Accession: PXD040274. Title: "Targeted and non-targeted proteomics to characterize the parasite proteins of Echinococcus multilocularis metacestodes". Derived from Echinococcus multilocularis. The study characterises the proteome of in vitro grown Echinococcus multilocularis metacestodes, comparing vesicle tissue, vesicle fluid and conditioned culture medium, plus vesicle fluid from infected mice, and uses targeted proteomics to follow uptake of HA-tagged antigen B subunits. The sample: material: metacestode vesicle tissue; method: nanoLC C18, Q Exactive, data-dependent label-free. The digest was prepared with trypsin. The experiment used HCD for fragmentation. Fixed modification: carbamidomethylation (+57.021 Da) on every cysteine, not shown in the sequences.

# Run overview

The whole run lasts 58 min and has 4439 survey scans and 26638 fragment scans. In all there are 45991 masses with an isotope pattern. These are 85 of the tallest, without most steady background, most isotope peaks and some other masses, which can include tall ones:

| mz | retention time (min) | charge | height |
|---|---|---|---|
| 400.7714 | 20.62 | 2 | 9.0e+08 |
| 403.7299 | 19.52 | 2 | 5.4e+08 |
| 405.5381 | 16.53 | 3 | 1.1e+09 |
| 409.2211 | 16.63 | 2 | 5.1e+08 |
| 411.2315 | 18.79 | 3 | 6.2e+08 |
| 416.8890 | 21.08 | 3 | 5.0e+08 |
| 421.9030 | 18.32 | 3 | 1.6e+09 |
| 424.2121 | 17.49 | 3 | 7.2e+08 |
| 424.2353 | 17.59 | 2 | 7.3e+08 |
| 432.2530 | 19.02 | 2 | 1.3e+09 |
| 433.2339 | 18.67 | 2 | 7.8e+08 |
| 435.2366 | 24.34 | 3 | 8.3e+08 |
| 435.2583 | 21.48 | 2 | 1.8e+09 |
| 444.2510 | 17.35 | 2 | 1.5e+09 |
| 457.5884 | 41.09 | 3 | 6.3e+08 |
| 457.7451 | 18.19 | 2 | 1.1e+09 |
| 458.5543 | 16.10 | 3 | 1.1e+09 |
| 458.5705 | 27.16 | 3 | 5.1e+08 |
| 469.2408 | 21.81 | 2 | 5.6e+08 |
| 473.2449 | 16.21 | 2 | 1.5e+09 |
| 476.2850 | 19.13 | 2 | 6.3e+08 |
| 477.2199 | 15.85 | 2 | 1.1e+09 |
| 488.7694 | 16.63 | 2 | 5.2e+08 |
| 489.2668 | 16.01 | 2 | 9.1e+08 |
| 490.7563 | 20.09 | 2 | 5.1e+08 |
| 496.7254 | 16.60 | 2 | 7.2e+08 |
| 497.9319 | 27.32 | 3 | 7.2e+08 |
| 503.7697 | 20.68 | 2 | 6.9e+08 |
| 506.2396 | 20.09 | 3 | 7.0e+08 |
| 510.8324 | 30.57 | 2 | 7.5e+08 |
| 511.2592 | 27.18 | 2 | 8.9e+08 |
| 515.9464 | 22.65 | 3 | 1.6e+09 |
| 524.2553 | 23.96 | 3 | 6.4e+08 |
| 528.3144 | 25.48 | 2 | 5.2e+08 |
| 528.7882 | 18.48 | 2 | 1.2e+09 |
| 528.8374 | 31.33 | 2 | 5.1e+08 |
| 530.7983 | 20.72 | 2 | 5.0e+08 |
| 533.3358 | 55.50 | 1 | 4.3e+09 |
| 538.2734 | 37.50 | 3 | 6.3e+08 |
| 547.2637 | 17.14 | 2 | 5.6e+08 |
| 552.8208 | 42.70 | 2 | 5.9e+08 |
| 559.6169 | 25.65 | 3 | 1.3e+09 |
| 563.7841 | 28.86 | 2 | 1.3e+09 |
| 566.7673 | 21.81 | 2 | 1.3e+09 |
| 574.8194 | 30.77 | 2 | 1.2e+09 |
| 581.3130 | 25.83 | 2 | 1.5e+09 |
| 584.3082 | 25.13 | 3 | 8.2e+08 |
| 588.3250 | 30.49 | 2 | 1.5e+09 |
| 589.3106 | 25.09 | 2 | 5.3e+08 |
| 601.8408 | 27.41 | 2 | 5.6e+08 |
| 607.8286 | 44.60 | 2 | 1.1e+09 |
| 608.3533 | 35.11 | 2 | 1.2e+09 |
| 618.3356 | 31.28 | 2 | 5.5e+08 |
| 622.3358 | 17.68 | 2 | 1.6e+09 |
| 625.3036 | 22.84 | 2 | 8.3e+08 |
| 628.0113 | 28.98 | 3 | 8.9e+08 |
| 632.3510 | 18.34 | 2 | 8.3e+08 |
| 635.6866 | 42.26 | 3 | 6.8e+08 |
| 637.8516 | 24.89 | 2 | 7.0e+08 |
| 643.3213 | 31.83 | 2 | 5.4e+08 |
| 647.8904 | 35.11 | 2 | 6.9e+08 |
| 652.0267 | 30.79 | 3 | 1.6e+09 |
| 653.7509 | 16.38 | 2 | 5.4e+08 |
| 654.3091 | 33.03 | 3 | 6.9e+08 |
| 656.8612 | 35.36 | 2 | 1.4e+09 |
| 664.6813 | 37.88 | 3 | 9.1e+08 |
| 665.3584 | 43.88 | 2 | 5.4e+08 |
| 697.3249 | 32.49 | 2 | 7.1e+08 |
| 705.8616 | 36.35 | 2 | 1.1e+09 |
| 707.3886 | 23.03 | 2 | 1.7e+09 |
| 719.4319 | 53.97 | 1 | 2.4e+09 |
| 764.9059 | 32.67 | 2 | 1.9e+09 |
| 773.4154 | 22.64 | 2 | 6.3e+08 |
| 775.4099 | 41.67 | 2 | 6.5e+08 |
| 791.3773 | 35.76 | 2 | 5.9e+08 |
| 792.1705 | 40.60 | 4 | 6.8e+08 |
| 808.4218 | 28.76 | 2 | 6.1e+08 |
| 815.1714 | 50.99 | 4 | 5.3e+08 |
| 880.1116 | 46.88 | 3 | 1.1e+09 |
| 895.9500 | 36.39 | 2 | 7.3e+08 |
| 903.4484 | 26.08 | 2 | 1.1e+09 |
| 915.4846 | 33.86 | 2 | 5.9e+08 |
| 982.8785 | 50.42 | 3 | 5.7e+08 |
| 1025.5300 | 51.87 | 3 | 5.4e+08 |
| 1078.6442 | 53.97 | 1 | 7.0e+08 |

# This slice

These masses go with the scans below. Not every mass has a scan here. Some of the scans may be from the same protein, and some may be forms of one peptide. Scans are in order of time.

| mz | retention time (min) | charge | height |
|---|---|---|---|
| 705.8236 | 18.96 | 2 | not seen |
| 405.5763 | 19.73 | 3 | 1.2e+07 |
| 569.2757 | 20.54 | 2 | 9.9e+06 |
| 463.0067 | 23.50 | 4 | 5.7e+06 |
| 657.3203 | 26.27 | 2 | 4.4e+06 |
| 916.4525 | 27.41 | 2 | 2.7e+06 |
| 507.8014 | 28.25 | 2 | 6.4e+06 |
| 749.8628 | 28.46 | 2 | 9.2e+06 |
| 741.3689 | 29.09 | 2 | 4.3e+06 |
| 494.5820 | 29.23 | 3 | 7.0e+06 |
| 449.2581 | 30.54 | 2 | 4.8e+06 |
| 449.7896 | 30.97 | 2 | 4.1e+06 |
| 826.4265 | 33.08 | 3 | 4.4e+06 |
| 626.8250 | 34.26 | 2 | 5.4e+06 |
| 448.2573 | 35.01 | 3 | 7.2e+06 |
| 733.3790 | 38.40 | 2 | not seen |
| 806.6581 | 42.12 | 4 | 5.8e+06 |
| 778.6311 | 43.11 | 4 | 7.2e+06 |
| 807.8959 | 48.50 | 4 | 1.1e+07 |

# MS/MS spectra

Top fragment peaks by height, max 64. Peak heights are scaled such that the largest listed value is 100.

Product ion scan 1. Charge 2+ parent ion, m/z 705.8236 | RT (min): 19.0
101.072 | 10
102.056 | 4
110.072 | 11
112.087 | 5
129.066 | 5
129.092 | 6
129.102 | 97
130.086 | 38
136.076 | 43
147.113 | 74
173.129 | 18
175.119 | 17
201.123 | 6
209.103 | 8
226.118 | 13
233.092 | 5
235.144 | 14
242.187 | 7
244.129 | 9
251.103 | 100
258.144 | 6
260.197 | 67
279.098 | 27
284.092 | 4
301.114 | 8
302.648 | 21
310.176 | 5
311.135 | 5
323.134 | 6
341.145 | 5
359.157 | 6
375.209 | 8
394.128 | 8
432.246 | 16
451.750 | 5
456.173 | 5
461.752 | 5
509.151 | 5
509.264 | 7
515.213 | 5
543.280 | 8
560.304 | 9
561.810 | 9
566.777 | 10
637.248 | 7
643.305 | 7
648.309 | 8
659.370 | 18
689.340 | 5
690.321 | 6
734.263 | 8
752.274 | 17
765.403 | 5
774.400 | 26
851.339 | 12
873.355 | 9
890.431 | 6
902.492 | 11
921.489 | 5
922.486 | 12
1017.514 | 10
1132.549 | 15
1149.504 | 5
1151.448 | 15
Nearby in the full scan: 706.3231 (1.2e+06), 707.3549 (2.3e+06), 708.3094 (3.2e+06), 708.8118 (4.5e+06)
Fragment ions:
mz,ion
251.10,a2
129.10,y1-18
147.11,y1
260.20,y2
136.08,imm. Y
130.09,y1-17
279.10,b2
774.40,y7
659.37,y6
752.27,b6
432.25,y4
1132.55,y10
1151.45,b10
851.34,b7
902.49,y8
1017.51,y9
101.07,imm. Q
566.78,y10^2+
560.30,y5
244.13,internal DK
543.28,y5-17
648.31,y11^2+
301.11,internal QGD
394.13,b3
734.26,b6-18
509.26,y9^2+
242.19,y2-18
637.25,b5
359.16,internal DDK
451.75,y8^2+
509.15,b4
Sequence: DYDDKDVQGDIK
Probability correct: 99%
From: Endoplasmic reticulum chaperone BiP (GRP78, Q24895)

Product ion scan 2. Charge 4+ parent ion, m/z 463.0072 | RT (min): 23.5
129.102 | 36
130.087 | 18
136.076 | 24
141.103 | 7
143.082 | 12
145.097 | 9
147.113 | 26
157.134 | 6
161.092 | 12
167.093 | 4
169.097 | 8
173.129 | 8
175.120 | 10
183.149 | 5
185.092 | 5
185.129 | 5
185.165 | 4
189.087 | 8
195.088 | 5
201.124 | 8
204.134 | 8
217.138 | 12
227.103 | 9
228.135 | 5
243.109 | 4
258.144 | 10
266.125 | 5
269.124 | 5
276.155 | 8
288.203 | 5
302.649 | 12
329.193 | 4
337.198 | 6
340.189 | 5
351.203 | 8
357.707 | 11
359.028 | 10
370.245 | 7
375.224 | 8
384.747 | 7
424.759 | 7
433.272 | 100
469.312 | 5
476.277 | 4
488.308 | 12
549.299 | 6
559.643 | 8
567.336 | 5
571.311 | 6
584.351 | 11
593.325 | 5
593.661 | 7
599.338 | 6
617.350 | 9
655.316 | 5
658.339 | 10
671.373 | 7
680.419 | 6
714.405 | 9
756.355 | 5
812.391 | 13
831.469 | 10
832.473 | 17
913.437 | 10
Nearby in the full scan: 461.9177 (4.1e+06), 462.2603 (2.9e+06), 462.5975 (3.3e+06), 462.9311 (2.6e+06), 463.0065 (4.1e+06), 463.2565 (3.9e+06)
Fragment ions:
mz,ion
433.27,y8^2+
584.35,y5
175.12,y1
145.10,a2
559.64,y15^3+
593.66,y16^3+ 13C
424.76,y8-17^2+
384.75,y7^2+
680.42,y6-17
593.33,y16^3+
567.34,y5-17
655.32,b6
269.12,b3-18
756.36,b7
329.19,y3
Sequence: ATNRPDTLDPALVRPGR
Probability correct: 99%
From: 26S proteasome regulatory subunit 7 (EmuJ_000119000, A0A087VYW8)

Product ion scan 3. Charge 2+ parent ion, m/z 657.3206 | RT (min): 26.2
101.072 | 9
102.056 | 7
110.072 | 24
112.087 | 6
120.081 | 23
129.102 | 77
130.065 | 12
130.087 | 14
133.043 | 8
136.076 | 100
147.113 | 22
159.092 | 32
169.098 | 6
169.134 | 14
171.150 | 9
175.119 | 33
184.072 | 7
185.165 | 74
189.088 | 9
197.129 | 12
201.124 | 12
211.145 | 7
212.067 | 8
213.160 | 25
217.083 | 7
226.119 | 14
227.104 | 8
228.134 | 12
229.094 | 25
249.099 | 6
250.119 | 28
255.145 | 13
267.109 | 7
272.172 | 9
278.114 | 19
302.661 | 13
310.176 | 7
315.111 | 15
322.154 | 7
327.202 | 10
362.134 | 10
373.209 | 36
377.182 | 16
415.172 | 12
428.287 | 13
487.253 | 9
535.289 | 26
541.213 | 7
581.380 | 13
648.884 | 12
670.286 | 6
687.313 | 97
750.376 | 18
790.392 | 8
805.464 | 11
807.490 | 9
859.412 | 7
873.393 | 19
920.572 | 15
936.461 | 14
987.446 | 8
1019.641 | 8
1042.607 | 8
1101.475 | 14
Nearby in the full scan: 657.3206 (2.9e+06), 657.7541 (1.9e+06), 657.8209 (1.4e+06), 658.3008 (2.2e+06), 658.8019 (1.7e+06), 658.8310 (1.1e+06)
Fragment ions: no assignments
Sequence: unidentified

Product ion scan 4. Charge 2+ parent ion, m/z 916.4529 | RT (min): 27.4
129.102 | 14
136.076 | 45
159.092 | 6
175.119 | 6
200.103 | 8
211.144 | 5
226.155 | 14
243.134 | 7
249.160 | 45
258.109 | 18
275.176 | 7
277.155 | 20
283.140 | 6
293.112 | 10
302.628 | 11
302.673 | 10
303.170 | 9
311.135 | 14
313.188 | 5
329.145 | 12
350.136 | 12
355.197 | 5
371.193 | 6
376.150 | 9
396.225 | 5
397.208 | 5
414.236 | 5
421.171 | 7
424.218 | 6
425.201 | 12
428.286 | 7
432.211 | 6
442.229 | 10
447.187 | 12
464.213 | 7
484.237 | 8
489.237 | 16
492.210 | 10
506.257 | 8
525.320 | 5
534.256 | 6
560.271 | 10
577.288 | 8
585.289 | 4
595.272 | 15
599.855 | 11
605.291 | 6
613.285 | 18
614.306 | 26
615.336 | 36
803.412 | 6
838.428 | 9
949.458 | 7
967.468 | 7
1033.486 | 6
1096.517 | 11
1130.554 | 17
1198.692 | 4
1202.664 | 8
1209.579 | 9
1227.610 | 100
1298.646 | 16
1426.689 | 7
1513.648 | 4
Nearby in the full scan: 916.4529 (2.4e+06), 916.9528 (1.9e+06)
Fragment ions:
mz,ion
1227.61,y11
249.16,a2
136.08,imm. Y
615.34,y5
614.31,y11^2+
277.16,b2
613.29,internal PPTEST
258.11,internal EGA
1130.55,y10
1298.65,y12
226.16,internal PK
329.15,internal EGAA
425.20,internal PPTE
350.14,internal YEG
293.11,internal YE
1209.58,y11-18
506.26,a5
484.24,internal PKEE
200.10,internal GAA
421.17,internal YEGA
1426.69,y14
243.13,y2-18
534.26,b5
803.41,y7
1033.49,y9
605.29,b6
355.20,internal PKE
414.24,internal STPK
Sequence: LYEGAAPPTESTPKEEL
Probability correct: 99%
From: Endoplasmic reticulum chaperone BiP (GRP78, Q24895)

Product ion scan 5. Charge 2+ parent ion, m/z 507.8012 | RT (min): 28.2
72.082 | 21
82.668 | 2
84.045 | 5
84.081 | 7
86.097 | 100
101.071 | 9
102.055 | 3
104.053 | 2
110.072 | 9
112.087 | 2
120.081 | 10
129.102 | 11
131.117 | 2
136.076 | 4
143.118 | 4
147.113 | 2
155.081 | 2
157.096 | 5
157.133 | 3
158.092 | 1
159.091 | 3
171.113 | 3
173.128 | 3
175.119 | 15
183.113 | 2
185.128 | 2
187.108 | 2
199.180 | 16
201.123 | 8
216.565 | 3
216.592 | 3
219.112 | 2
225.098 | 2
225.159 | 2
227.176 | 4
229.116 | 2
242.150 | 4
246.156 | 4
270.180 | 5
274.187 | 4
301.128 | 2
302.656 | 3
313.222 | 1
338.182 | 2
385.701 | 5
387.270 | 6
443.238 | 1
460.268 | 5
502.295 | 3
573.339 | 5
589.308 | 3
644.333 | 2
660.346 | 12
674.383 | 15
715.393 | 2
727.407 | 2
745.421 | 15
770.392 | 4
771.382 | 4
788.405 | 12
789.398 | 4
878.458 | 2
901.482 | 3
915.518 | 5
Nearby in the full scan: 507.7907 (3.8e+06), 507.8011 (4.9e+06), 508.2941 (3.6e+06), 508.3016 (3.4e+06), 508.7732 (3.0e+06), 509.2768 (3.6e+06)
Fragment ions:
mz,ion
86.10,imm. L/I
72.08,imm. V
175.12,y1
745.42,y7
674.38,y6
129.10,a2
201.12,internal DL-28
387.27,y3
270.18,b3
573.34,y5
915.52,y9
157.10,b2
242.15,internal GLA
274.19,y2
143.12,internal GL-28
171.11,internal GL
502.30,y4
157.13,internal LA-28
185.13,internal LA
112.09,imm. R-17
229.12,internal DL
727.41,y7-18
158.09,y1-17
Sequence: VGLATADLVR
Probability correct: 99%
From: Otoferlin (A0A0S4MK67)

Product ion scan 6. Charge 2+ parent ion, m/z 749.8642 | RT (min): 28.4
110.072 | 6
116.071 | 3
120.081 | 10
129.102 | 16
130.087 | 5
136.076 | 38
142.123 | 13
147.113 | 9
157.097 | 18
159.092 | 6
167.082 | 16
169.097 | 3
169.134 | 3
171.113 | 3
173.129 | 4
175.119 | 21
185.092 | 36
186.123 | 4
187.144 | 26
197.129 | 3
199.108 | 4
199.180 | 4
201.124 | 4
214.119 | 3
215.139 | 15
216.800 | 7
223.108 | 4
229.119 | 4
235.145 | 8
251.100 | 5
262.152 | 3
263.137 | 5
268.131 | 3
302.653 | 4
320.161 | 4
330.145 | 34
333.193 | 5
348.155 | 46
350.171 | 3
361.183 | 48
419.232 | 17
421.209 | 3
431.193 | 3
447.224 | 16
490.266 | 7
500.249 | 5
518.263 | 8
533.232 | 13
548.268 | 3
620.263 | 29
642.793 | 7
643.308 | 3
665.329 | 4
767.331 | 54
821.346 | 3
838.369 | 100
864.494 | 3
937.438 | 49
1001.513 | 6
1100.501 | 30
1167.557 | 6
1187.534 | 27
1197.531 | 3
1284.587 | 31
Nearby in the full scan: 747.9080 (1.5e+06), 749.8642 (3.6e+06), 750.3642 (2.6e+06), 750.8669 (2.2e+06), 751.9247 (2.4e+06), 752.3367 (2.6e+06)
Fragment ions:
mz,ion
838.37,y8
767.33,y7
937.44,y9
361.18,y3
348.16,internal PSY
136.08,imm. Y
185.09,internal PS
330.15,internal PSY-18
1284.59,y12
1100.50,y10
620.26,y6
1187.53,y11
187.14,a2
175.12,y1
157.10,internal PS-28
447.22,internal PSYV
167.08,internal PS-18
215.14,b2
533.23,y5
120.08,imm. F
518.26,internal PSYVA
235.15,internal YV-28
642.79,y12^2+
263.14,internal YV
665.33,internal PSYVAF
199.11,internal TP
197.13,b2-18
350.17,internal SYV
171.11,internal VA
821.35,y8-17
421.21,internal SYVA
Sequence: ITPSYVAFSGDGER
Probability correct: 99%
From: Endoplasmic reticulum chaperone BiP (GRP78, Q24895)

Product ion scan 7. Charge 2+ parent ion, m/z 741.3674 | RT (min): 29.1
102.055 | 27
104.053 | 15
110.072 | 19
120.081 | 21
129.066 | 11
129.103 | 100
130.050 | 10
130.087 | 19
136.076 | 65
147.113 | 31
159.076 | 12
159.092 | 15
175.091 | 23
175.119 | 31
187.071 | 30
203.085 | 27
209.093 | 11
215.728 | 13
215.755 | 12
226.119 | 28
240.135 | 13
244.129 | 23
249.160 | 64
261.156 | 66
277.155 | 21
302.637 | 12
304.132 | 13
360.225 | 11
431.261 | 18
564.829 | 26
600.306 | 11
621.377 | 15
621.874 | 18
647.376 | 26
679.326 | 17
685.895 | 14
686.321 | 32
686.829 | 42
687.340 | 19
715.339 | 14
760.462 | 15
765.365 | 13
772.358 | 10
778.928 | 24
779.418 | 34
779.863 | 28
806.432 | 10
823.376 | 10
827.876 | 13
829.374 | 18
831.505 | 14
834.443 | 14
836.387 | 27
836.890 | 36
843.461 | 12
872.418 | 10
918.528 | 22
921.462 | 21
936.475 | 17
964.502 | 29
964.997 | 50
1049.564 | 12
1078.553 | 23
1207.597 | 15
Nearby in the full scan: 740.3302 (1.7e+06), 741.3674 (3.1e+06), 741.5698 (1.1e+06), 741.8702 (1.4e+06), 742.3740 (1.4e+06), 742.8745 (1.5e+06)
Fragment ions:
mz,ion
129.10,y1-18
261.16,y2
147.11,y1
203.09,b2
102.06,imm. E
244.13,y2-17
175.09,a2
120.08,imm. F
921.46,y8
130.09,y1-17
431.26,y4
104.05,imm. M
304.13,b3
1049.56,y9
360.23,y3
806.43,y7
823.38,b7
Sequence: MATEKDFLDAVNK
Probability correct: 99%
From: 26S proteasome regulatory subunit 7 (EmuJ_000119000, A0A087VYW8)

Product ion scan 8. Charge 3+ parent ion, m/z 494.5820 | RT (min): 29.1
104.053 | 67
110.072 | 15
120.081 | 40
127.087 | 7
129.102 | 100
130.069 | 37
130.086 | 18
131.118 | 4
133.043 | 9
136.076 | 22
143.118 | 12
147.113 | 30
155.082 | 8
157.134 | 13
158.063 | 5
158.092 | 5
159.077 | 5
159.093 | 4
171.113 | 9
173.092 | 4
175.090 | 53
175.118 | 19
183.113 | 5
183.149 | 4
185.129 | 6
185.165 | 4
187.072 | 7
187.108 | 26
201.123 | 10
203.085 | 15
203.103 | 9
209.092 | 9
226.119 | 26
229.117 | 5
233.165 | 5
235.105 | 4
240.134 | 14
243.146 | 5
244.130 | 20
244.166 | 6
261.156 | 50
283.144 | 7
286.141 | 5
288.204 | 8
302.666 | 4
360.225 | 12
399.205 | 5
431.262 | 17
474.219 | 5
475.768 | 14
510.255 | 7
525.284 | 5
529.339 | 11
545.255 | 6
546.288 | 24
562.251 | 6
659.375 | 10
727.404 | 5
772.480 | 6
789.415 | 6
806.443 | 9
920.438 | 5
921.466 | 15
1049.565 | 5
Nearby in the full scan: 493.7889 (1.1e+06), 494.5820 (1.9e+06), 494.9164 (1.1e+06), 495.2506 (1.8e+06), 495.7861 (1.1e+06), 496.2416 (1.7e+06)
Same neutral mass as scan 7, at another charge and at about the same time. The peaks in common include scan 7's b2, y1, y2, y3, y4, y7, y8 and y9.
Fragment ions:
mz,ion
129.10,y1-18
104.05,imm. M
175.09,a2
261.16,y2
120.08,imm. F
147.11,y1
546.29,y5
244.13,y2-17
130.09,y1-17
431.26,y4
203.09,b2
921.47,y8
143.12,internal AV-28
360.23,y3
201.12,internal LD-28
659.38,y6
171.11,internal AV
806.44,y7
155.08,internal AT-18
187.07,internal DA
789.42,y7-17
243.15,y2-18
159.08,internal DA-28
474.22,internal TEKD
229.12,internal LD
286.14,internal DAV
525.28,y9^2+
1049.57,y9
173.09,internal AT
Sequence: MATEKDFLDAVNK
Probability correct: 99%
From: 26S proteasome regulatory subunit 7 (EmuJ_000119000, A0A087VYW8)

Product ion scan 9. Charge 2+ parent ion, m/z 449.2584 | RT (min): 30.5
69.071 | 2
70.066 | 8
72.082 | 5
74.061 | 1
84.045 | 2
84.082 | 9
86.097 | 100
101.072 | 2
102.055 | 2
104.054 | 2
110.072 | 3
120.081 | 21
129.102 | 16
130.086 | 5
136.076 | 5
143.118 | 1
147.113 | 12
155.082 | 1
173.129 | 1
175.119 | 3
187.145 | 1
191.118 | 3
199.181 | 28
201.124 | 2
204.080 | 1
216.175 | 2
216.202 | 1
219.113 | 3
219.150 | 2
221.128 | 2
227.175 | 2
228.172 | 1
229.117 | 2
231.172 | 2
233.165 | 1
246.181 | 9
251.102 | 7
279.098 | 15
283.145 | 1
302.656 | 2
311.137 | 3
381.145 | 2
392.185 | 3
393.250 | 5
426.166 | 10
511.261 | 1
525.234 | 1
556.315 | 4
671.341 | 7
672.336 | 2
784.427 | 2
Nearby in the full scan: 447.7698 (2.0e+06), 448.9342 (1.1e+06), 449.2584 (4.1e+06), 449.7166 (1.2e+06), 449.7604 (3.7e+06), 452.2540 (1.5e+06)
Fragment ions:
mz,ion
86.10,imm. L/I
199.18,a2
120.08,imm. F
129.10,y1-18
279.10,internal DY
147.11,y1
426.17,internal DYF
246.18,y2
84.08,imm. K-17
671.34,y5
251.10,internal DY-28
136.08,imm. Y
130.09,y1-17
72.08,imm. V
393.25,y3
556.32,y4
392.19,internal IDY
311.14,internal YF
227.18,b2
784.43,y6
201.12,internal ID-28
229.12,internal ID
283.15,internal YF-28
228.17,y2-18
525.23,internal DYFV
Sequence: LIDYFVK
Probability correct: 99%
From: Endoplasmic reticulum chaperone BiP (GRP78, Q24895)

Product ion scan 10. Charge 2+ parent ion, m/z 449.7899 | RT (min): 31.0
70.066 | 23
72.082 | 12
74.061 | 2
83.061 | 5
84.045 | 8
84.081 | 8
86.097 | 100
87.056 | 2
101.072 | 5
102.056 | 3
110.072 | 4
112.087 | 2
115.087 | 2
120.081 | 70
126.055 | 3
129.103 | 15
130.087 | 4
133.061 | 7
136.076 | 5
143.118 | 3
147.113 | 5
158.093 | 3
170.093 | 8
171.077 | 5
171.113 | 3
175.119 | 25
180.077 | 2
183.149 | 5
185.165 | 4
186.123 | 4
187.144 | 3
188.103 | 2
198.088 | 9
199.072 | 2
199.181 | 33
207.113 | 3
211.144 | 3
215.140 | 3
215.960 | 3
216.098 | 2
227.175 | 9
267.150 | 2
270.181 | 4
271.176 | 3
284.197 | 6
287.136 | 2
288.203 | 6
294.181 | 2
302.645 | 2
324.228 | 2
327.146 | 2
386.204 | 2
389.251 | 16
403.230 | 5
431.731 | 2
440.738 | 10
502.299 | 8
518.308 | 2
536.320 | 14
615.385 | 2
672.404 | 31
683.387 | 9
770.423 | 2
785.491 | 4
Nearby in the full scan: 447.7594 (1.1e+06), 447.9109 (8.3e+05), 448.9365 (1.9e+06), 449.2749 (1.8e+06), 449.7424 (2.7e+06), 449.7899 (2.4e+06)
Fragment ions:
mz,ion
86.10,imm. L/I
199.18,a2
672.40,y6
175.12,y1
72.08,imm. V
227.18,b2
84.05,imm. E-18
502.30,y4
284.20,b3
403.23,y3
270.18,internal GLV
785.49,y7
158.09,y1-17
102.06,imm. E
171.11,internal LG
143.12,internal LG-28
386.20,y3-17
615.39,y5
287.14,y2-17
112.09,imm. R-17
Sequence: LLGLVVER
Probability correct: 99%
From: Ubiquitin-like domain-containing CTD phosphatase 1 (EmuJ_000742700, A0A068YC44)

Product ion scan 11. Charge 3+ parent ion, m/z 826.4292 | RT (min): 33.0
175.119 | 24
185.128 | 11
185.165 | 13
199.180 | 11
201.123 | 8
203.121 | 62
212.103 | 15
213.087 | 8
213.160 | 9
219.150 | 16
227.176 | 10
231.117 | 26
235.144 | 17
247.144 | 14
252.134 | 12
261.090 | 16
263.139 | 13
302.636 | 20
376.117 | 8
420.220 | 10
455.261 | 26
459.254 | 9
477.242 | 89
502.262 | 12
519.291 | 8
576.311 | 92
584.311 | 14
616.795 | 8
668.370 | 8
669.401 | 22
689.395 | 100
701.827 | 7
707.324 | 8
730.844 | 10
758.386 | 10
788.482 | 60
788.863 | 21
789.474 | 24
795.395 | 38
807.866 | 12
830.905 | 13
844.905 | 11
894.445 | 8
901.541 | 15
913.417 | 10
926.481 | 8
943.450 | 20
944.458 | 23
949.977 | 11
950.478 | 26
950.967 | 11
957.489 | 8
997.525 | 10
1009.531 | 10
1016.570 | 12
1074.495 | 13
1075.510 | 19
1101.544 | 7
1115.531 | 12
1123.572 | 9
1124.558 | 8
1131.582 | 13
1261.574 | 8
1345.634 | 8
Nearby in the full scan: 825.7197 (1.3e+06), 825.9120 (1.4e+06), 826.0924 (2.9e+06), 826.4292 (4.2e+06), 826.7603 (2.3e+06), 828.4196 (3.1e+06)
Fragment ions:
mz,ion
689.40,y7
576.31,y6
477.24,y5
203.12,a2
231.12,b2
175.12,y1
261.09,internal ME
901.54,y9
1131.58,y11
185.17,internal IV-28
1016.57,y10
950.97,b17^2+
844.91,b15^2+
420.22,y4
730.84,b13^2+
1123.57,y21^2+
213.16,internal IV
616.80,b11^2+
376.12,internal MED
894.45,b16^2+
Sequence: VMEDSGLKKEDIDDIVLVGGSTR with an M+1 precursor
Probability correct: 99%
From: Endoplasmic reticulum chaperone BiP (GRP78, Q24895)

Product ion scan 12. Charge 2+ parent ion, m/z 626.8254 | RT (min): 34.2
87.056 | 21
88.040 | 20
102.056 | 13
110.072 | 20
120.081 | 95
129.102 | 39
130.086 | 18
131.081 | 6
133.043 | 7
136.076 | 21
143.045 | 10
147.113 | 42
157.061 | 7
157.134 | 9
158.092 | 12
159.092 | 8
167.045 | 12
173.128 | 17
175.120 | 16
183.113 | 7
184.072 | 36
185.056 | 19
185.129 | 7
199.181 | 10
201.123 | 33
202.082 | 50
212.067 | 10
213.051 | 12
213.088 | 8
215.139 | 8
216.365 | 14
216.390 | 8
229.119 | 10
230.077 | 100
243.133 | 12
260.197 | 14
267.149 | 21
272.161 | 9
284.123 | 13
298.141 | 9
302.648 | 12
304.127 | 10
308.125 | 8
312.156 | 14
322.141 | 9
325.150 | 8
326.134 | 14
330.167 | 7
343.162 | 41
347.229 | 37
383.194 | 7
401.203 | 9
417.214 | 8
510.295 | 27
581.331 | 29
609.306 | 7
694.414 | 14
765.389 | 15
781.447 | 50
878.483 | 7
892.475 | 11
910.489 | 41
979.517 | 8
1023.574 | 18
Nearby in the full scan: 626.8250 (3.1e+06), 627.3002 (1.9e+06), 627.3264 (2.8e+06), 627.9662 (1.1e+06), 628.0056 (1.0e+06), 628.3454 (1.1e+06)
Fragment ions:
mz,ion
230.08,b2
781.45,y7
202.08,a2
147.11,y1
343.16,b3
910.49,y8
129.10,y1-18
347.23,y3
201.12,internal SL
581.33,y5
510.30,y4
136.08,imm. Y
87.06,a1
88.04,imm. D
1023.57,y9
130.09,y1-17
173.13,internal SL-28
694.41,y6
260.20,y2
312.16,internal LES-18
326.13,b3-17
102.06,imm. E
213.05,b2-17
243.13,internal LE
892.48,y8-18
212.07,b2-18
229.12,internal DL
304.13,internal AYS-18
401.20,internal ESLA
272.16,internal SLA
157.13,internal LA-28
322.14,internal AYS
325.15,b3-18
215.14,internal LE-28
330.17,internal LES
185.13,internal LA
183.11,internal SL-18
Sequence: NDLESLAYSIK
Probability correct: 99%
From: Endoplasmic reticulum chaperone BiP (GRP78, Q24895)

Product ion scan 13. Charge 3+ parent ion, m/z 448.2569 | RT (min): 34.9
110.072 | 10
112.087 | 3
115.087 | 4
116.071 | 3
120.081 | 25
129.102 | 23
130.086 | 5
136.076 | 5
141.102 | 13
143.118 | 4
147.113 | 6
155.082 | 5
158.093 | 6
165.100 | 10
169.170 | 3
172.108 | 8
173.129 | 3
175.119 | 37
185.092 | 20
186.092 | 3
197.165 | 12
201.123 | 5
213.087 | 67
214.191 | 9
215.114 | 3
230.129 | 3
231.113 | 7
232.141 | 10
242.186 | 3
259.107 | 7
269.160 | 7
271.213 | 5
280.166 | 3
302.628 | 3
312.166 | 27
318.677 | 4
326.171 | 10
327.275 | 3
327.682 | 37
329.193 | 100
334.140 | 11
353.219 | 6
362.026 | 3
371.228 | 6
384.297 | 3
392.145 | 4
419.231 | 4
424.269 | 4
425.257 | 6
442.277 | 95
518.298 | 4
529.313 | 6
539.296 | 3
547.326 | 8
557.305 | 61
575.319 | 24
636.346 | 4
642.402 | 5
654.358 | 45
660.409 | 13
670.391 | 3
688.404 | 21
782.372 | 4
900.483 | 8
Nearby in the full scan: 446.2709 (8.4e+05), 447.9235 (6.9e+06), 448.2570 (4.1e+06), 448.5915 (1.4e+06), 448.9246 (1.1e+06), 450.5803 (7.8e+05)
Fragment ions:
mz,ion
329.19,y3
442.28,y4
213.09,internal PD
557.31,y5
654.36,y6
175.12,y1
327.68,y6^2+
312.17,y3-17
120.08,imm. F
575.32,b5
688.40,b6
185.09,internal PD-28
660.41,a6
334.14,internal EFG
232.14,y2
165.10,y3^2+
326.17,internal LPD
214.19,a2
547.33,a5
900.48,b8
353.22,b3-18
371.23,b3
158.09,y1-17
155.08,internal PG
318.68,y6-18^2+
518.30,b4
424.27,y4-18
636.35,y6-18
215.11,y2-17
539.30,y5-18
242.19,b2
112.09,imm. R-17
670.39,b6-18
Sequence: KIEFGLPDLPGR with an M+1 precursor
Probability correct: 99%
From: 26S proteasome regulatory subunit 7 (EmuJ_000119000, A0A087VYW8)

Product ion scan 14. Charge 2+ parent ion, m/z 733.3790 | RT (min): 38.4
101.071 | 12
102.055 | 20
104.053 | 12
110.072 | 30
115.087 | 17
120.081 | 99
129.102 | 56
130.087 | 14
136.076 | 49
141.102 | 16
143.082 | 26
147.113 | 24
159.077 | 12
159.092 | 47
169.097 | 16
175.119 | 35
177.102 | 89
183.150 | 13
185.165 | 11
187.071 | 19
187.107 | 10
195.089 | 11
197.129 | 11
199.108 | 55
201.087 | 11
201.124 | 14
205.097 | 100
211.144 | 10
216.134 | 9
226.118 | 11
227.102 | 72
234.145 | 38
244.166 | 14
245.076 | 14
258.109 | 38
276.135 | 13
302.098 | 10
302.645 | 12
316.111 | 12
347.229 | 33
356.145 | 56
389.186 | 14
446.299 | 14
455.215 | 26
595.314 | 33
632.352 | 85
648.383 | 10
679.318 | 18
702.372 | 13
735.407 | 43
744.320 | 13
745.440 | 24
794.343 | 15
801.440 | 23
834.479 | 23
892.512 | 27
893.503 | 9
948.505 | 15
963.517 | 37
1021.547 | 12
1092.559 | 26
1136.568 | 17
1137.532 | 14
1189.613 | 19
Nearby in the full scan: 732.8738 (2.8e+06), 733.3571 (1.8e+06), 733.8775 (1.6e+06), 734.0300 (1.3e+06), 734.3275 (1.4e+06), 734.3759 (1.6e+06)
Fragment ions:
mz,ion
205.10,b2
120.08,imm. F
177.10,a2
129.10,y1-18
356.15,internal PEE
735.41,y7
234.15,y2
963.52,y9
347.23,y3
595.31,y11^2+
1092.56,y10
455.22,internal PEEV
147.11,y1
834.48,y8
102.06,imm. E
1189.61,y11
389.19,internal VSAM
130.09,y1-17
446.30,y4
276.14,b3
104.05,imm. M
648.38,y6
216.13,y2-18
Sequence: GFAPEEVSAMVLSK with an M+1 precursor
Probability correct: 99%
From: Endoplasmic reticulum chaperone BiP (GRP78, Q24895)

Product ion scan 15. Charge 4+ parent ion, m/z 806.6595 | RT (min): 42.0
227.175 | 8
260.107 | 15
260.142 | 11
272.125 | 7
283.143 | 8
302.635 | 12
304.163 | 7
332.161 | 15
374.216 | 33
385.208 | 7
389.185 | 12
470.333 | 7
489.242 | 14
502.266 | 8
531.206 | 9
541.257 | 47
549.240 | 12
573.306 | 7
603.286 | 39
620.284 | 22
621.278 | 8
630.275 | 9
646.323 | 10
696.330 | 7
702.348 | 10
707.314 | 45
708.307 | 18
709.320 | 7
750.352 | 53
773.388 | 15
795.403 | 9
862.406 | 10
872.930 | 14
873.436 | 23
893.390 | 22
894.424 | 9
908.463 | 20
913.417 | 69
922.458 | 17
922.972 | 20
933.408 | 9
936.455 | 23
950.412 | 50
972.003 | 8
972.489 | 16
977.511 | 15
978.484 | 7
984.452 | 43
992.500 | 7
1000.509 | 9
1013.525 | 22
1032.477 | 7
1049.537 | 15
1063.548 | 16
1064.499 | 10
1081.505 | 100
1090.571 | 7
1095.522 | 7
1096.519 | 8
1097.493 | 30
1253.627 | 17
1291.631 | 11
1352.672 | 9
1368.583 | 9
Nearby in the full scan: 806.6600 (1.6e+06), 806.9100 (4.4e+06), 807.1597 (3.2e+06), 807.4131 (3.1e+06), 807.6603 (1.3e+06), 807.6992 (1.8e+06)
Fragment ions:
mz,ion
1081.51,y9
913.42,y7
750.35,y6
541.26,y9^2+
984.45,y8
603.29,y5
374.22,y3
936.46,b8
873.44,b16^2+ 13C
1013.53,b19-18^2+
922.46,b17^2+
1063.55,b20-17^2+
773.39,b7
1049.54,b9
332.16,internal PAY
872.93,b16^2+
489.24,y4
389.19,b3
260.14,b2
702.35,b6
1352.67,y25-18^2+
1000.51,y18-17^2+
502.27,b4
972.00,b18^2+
272.13,internal AEA
573.31,b5
385.21,internal IAEA
Sequence: MKEIAEAYLGTEVTHAVVTVPAYFNDAQR
Probability correct: 99%
From: Endoplasmic reticulum chaperone BiP (GRP78, Q24895)

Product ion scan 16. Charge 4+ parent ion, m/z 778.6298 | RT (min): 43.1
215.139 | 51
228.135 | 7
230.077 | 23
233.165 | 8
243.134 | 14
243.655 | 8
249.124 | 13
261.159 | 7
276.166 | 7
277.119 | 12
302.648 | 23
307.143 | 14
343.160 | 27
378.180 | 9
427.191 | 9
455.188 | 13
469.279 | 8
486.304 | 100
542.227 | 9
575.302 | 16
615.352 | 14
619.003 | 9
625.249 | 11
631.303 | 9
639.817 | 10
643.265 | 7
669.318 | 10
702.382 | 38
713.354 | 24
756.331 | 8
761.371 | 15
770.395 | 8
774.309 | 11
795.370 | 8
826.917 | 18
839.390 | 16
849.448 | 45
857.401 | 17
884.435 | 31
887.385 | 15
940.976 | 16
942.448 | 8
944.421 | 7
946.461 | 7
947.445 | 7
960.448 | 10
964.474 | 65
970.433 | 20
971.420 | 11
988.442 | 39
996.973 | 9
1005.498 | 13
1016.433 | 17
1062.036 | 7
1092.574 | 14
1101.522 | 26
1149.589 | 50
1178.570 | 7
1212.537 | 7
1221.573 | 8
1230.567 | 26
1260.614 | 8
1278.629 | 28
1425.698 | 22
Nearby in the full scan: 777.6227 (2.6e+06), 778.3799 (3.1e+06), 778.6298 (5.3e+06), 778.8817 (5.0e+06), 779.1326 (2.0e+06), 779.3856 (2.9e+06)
Fragment ions:
mz,ion
486.30,y4
964.47,y8
215.14,b2
1149.59,y10
849.45,y7
988.44,b9
702.38,y6
884.44,y15^2+
1278.63,y11
343.16,internal IDN
1101.52,b10
1230.57,b11
713.35,y12^2+
230.08,internal DN
1425.70,y12
970.43,b9-18
826.92,y14^2+
857.40,b8
575.30,y10^2+
839.39,b8-18
940.98,y16^2+
243.13,internal IE
615.35,y5
1092.57,y9
1005.50,y17^2+
455.19,internal STEH
249.12,internal FE-28
277.12,internal FE
639.82,y11^2+
960.45,a9
669.32,b6
996.97,y17-17^2+
631.30,y11-17^2+
233.17,internal LF-28
1260.61,y11-18
469.28,y4-17
243.66,y4^2+
276.17,y2
261.16,internal LF
946.46,y8-18
947.45,y8-17
1062.04,y18^2+
228.14,internal NL
Sequence: TLSTEHSTMIEIDNLFEGKDFSEPLTR with an M+1 precursor
Probability correct: 99%
From: Endoplasmic reticulum chaperone BiP (GRP78, Q24895)

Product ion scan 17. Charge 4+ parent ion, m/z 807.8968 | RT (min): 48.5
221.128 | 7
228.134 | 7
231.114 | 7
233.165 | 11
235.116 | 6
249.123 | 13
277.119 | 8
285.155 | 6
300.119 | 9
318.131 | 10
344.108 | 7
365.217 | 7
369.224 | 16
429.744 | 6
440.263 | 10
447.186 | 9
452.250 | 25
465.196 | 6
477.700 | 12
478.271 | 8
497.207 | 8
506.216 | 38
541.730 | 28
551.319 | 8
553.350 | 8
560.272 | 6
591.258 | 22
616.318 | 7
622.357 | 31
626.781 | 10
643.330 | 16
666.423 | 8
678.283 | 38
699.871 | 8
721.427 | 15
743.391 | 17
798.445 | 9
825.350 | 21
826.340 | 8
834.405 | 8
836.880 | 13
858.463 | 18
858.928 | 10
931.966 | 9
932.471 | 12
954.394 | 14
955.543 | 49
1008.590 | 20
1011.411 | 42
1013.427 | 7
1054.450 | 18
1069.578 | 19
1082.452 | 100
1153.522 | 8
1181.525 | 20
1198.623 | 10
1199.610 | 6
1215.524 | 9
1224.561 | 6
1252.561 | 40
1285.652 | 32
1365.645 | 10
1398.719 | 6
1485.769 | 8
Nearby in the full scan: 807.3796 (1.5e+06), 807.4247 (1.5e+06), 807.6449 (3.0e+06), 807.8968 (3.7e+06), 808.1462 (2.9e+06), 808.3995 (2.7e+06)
Fragment ions: no assignments
Sequence: no confident match

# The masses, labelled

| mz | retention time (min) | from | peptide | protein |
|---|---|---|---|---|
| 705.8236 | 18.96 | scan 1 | DYDDKDVQGDIK | GRP78 |
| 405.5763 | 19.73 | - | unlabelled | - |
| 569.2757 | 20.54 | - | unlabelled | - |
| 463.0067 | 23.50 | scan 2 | ATNRPDTLDPALVRPGR | 26S proteasome regulatory subunit 7 (A0A087VYW8) |
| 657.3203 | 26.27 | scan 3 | unlabelled | - |
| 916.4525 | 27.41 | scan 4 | LYEGAAPPTESTPKEEL | GRP78 |
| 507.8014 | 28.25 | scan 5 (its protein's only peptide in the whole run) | VGLATADLVR | Otoferlin (A0A0S4MK67) (rests on one peptide) |
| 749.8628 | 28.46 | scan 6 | ITPSYVAFSGDGER | GRP78 |
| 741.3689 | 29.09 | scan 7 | MATEKDFLDAVNK | 26S proteasome regulatory subunit 7 (A0A087VYW8) |
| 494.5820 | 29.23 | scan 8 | MATEKDFLDAVNK | 26S proteasome regulatory subunit 7 (A0A087VYW8) |
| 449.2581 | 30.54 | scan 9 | LIDYFVK | GRP78 |
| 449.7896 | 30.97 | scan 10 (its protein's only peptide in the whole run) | LLGLVVER | Ubiquitin-like domain-containing CTD phosphatase 1 (A0A068YC44) (rests on one peptide) |
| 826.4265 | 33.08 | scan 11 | VMEDSGLKKEDIDDIVLVGGSTR with an M+1 precursor | GRP78 |
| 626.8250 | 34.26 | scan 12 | NDLESLAYSIK | GRP78 |
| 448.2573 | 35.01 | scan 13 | KIEFGLPDLPGR with an M+1 precursor | 26S proteasome regulatory subunit 7 (A0A087VYW8) |
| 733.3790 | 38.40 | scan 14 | GFAPEEVSAMVLSK with an M+1 precursor | GRP78 |
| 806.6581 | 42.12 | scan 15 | MKEIAEAYLGTEVTHAVVTVPAYFNDAQR | GRP78 |
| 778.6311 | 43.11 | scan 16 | TLSTEHSTMIEIDNLFEGKDFSEPLTR with an M+1 precursor | GRP78 |
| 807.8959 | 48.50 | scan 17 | unlabelled | - |

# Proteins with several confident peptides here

- Scans 1, 4, 6, 9, 11, 12, 14, 15 and 16: 9 peptides of Endoplasmic reticulum chaperone BiP (GRP78, Q24895). These scans cover residues 61-74, 102-113, 138-180, 261-267, 297-323, 344-366, 562-572 and 633-649 of its 649 residues.
- Scans 2, 7, 8 and 13: 3 peptides of 26S proteasome regulatory subunit 7 (EmuJ_000119000, A0A087VYW8). These scans cover residues 319-335, 339-350 and 402-414 of its 432 residues.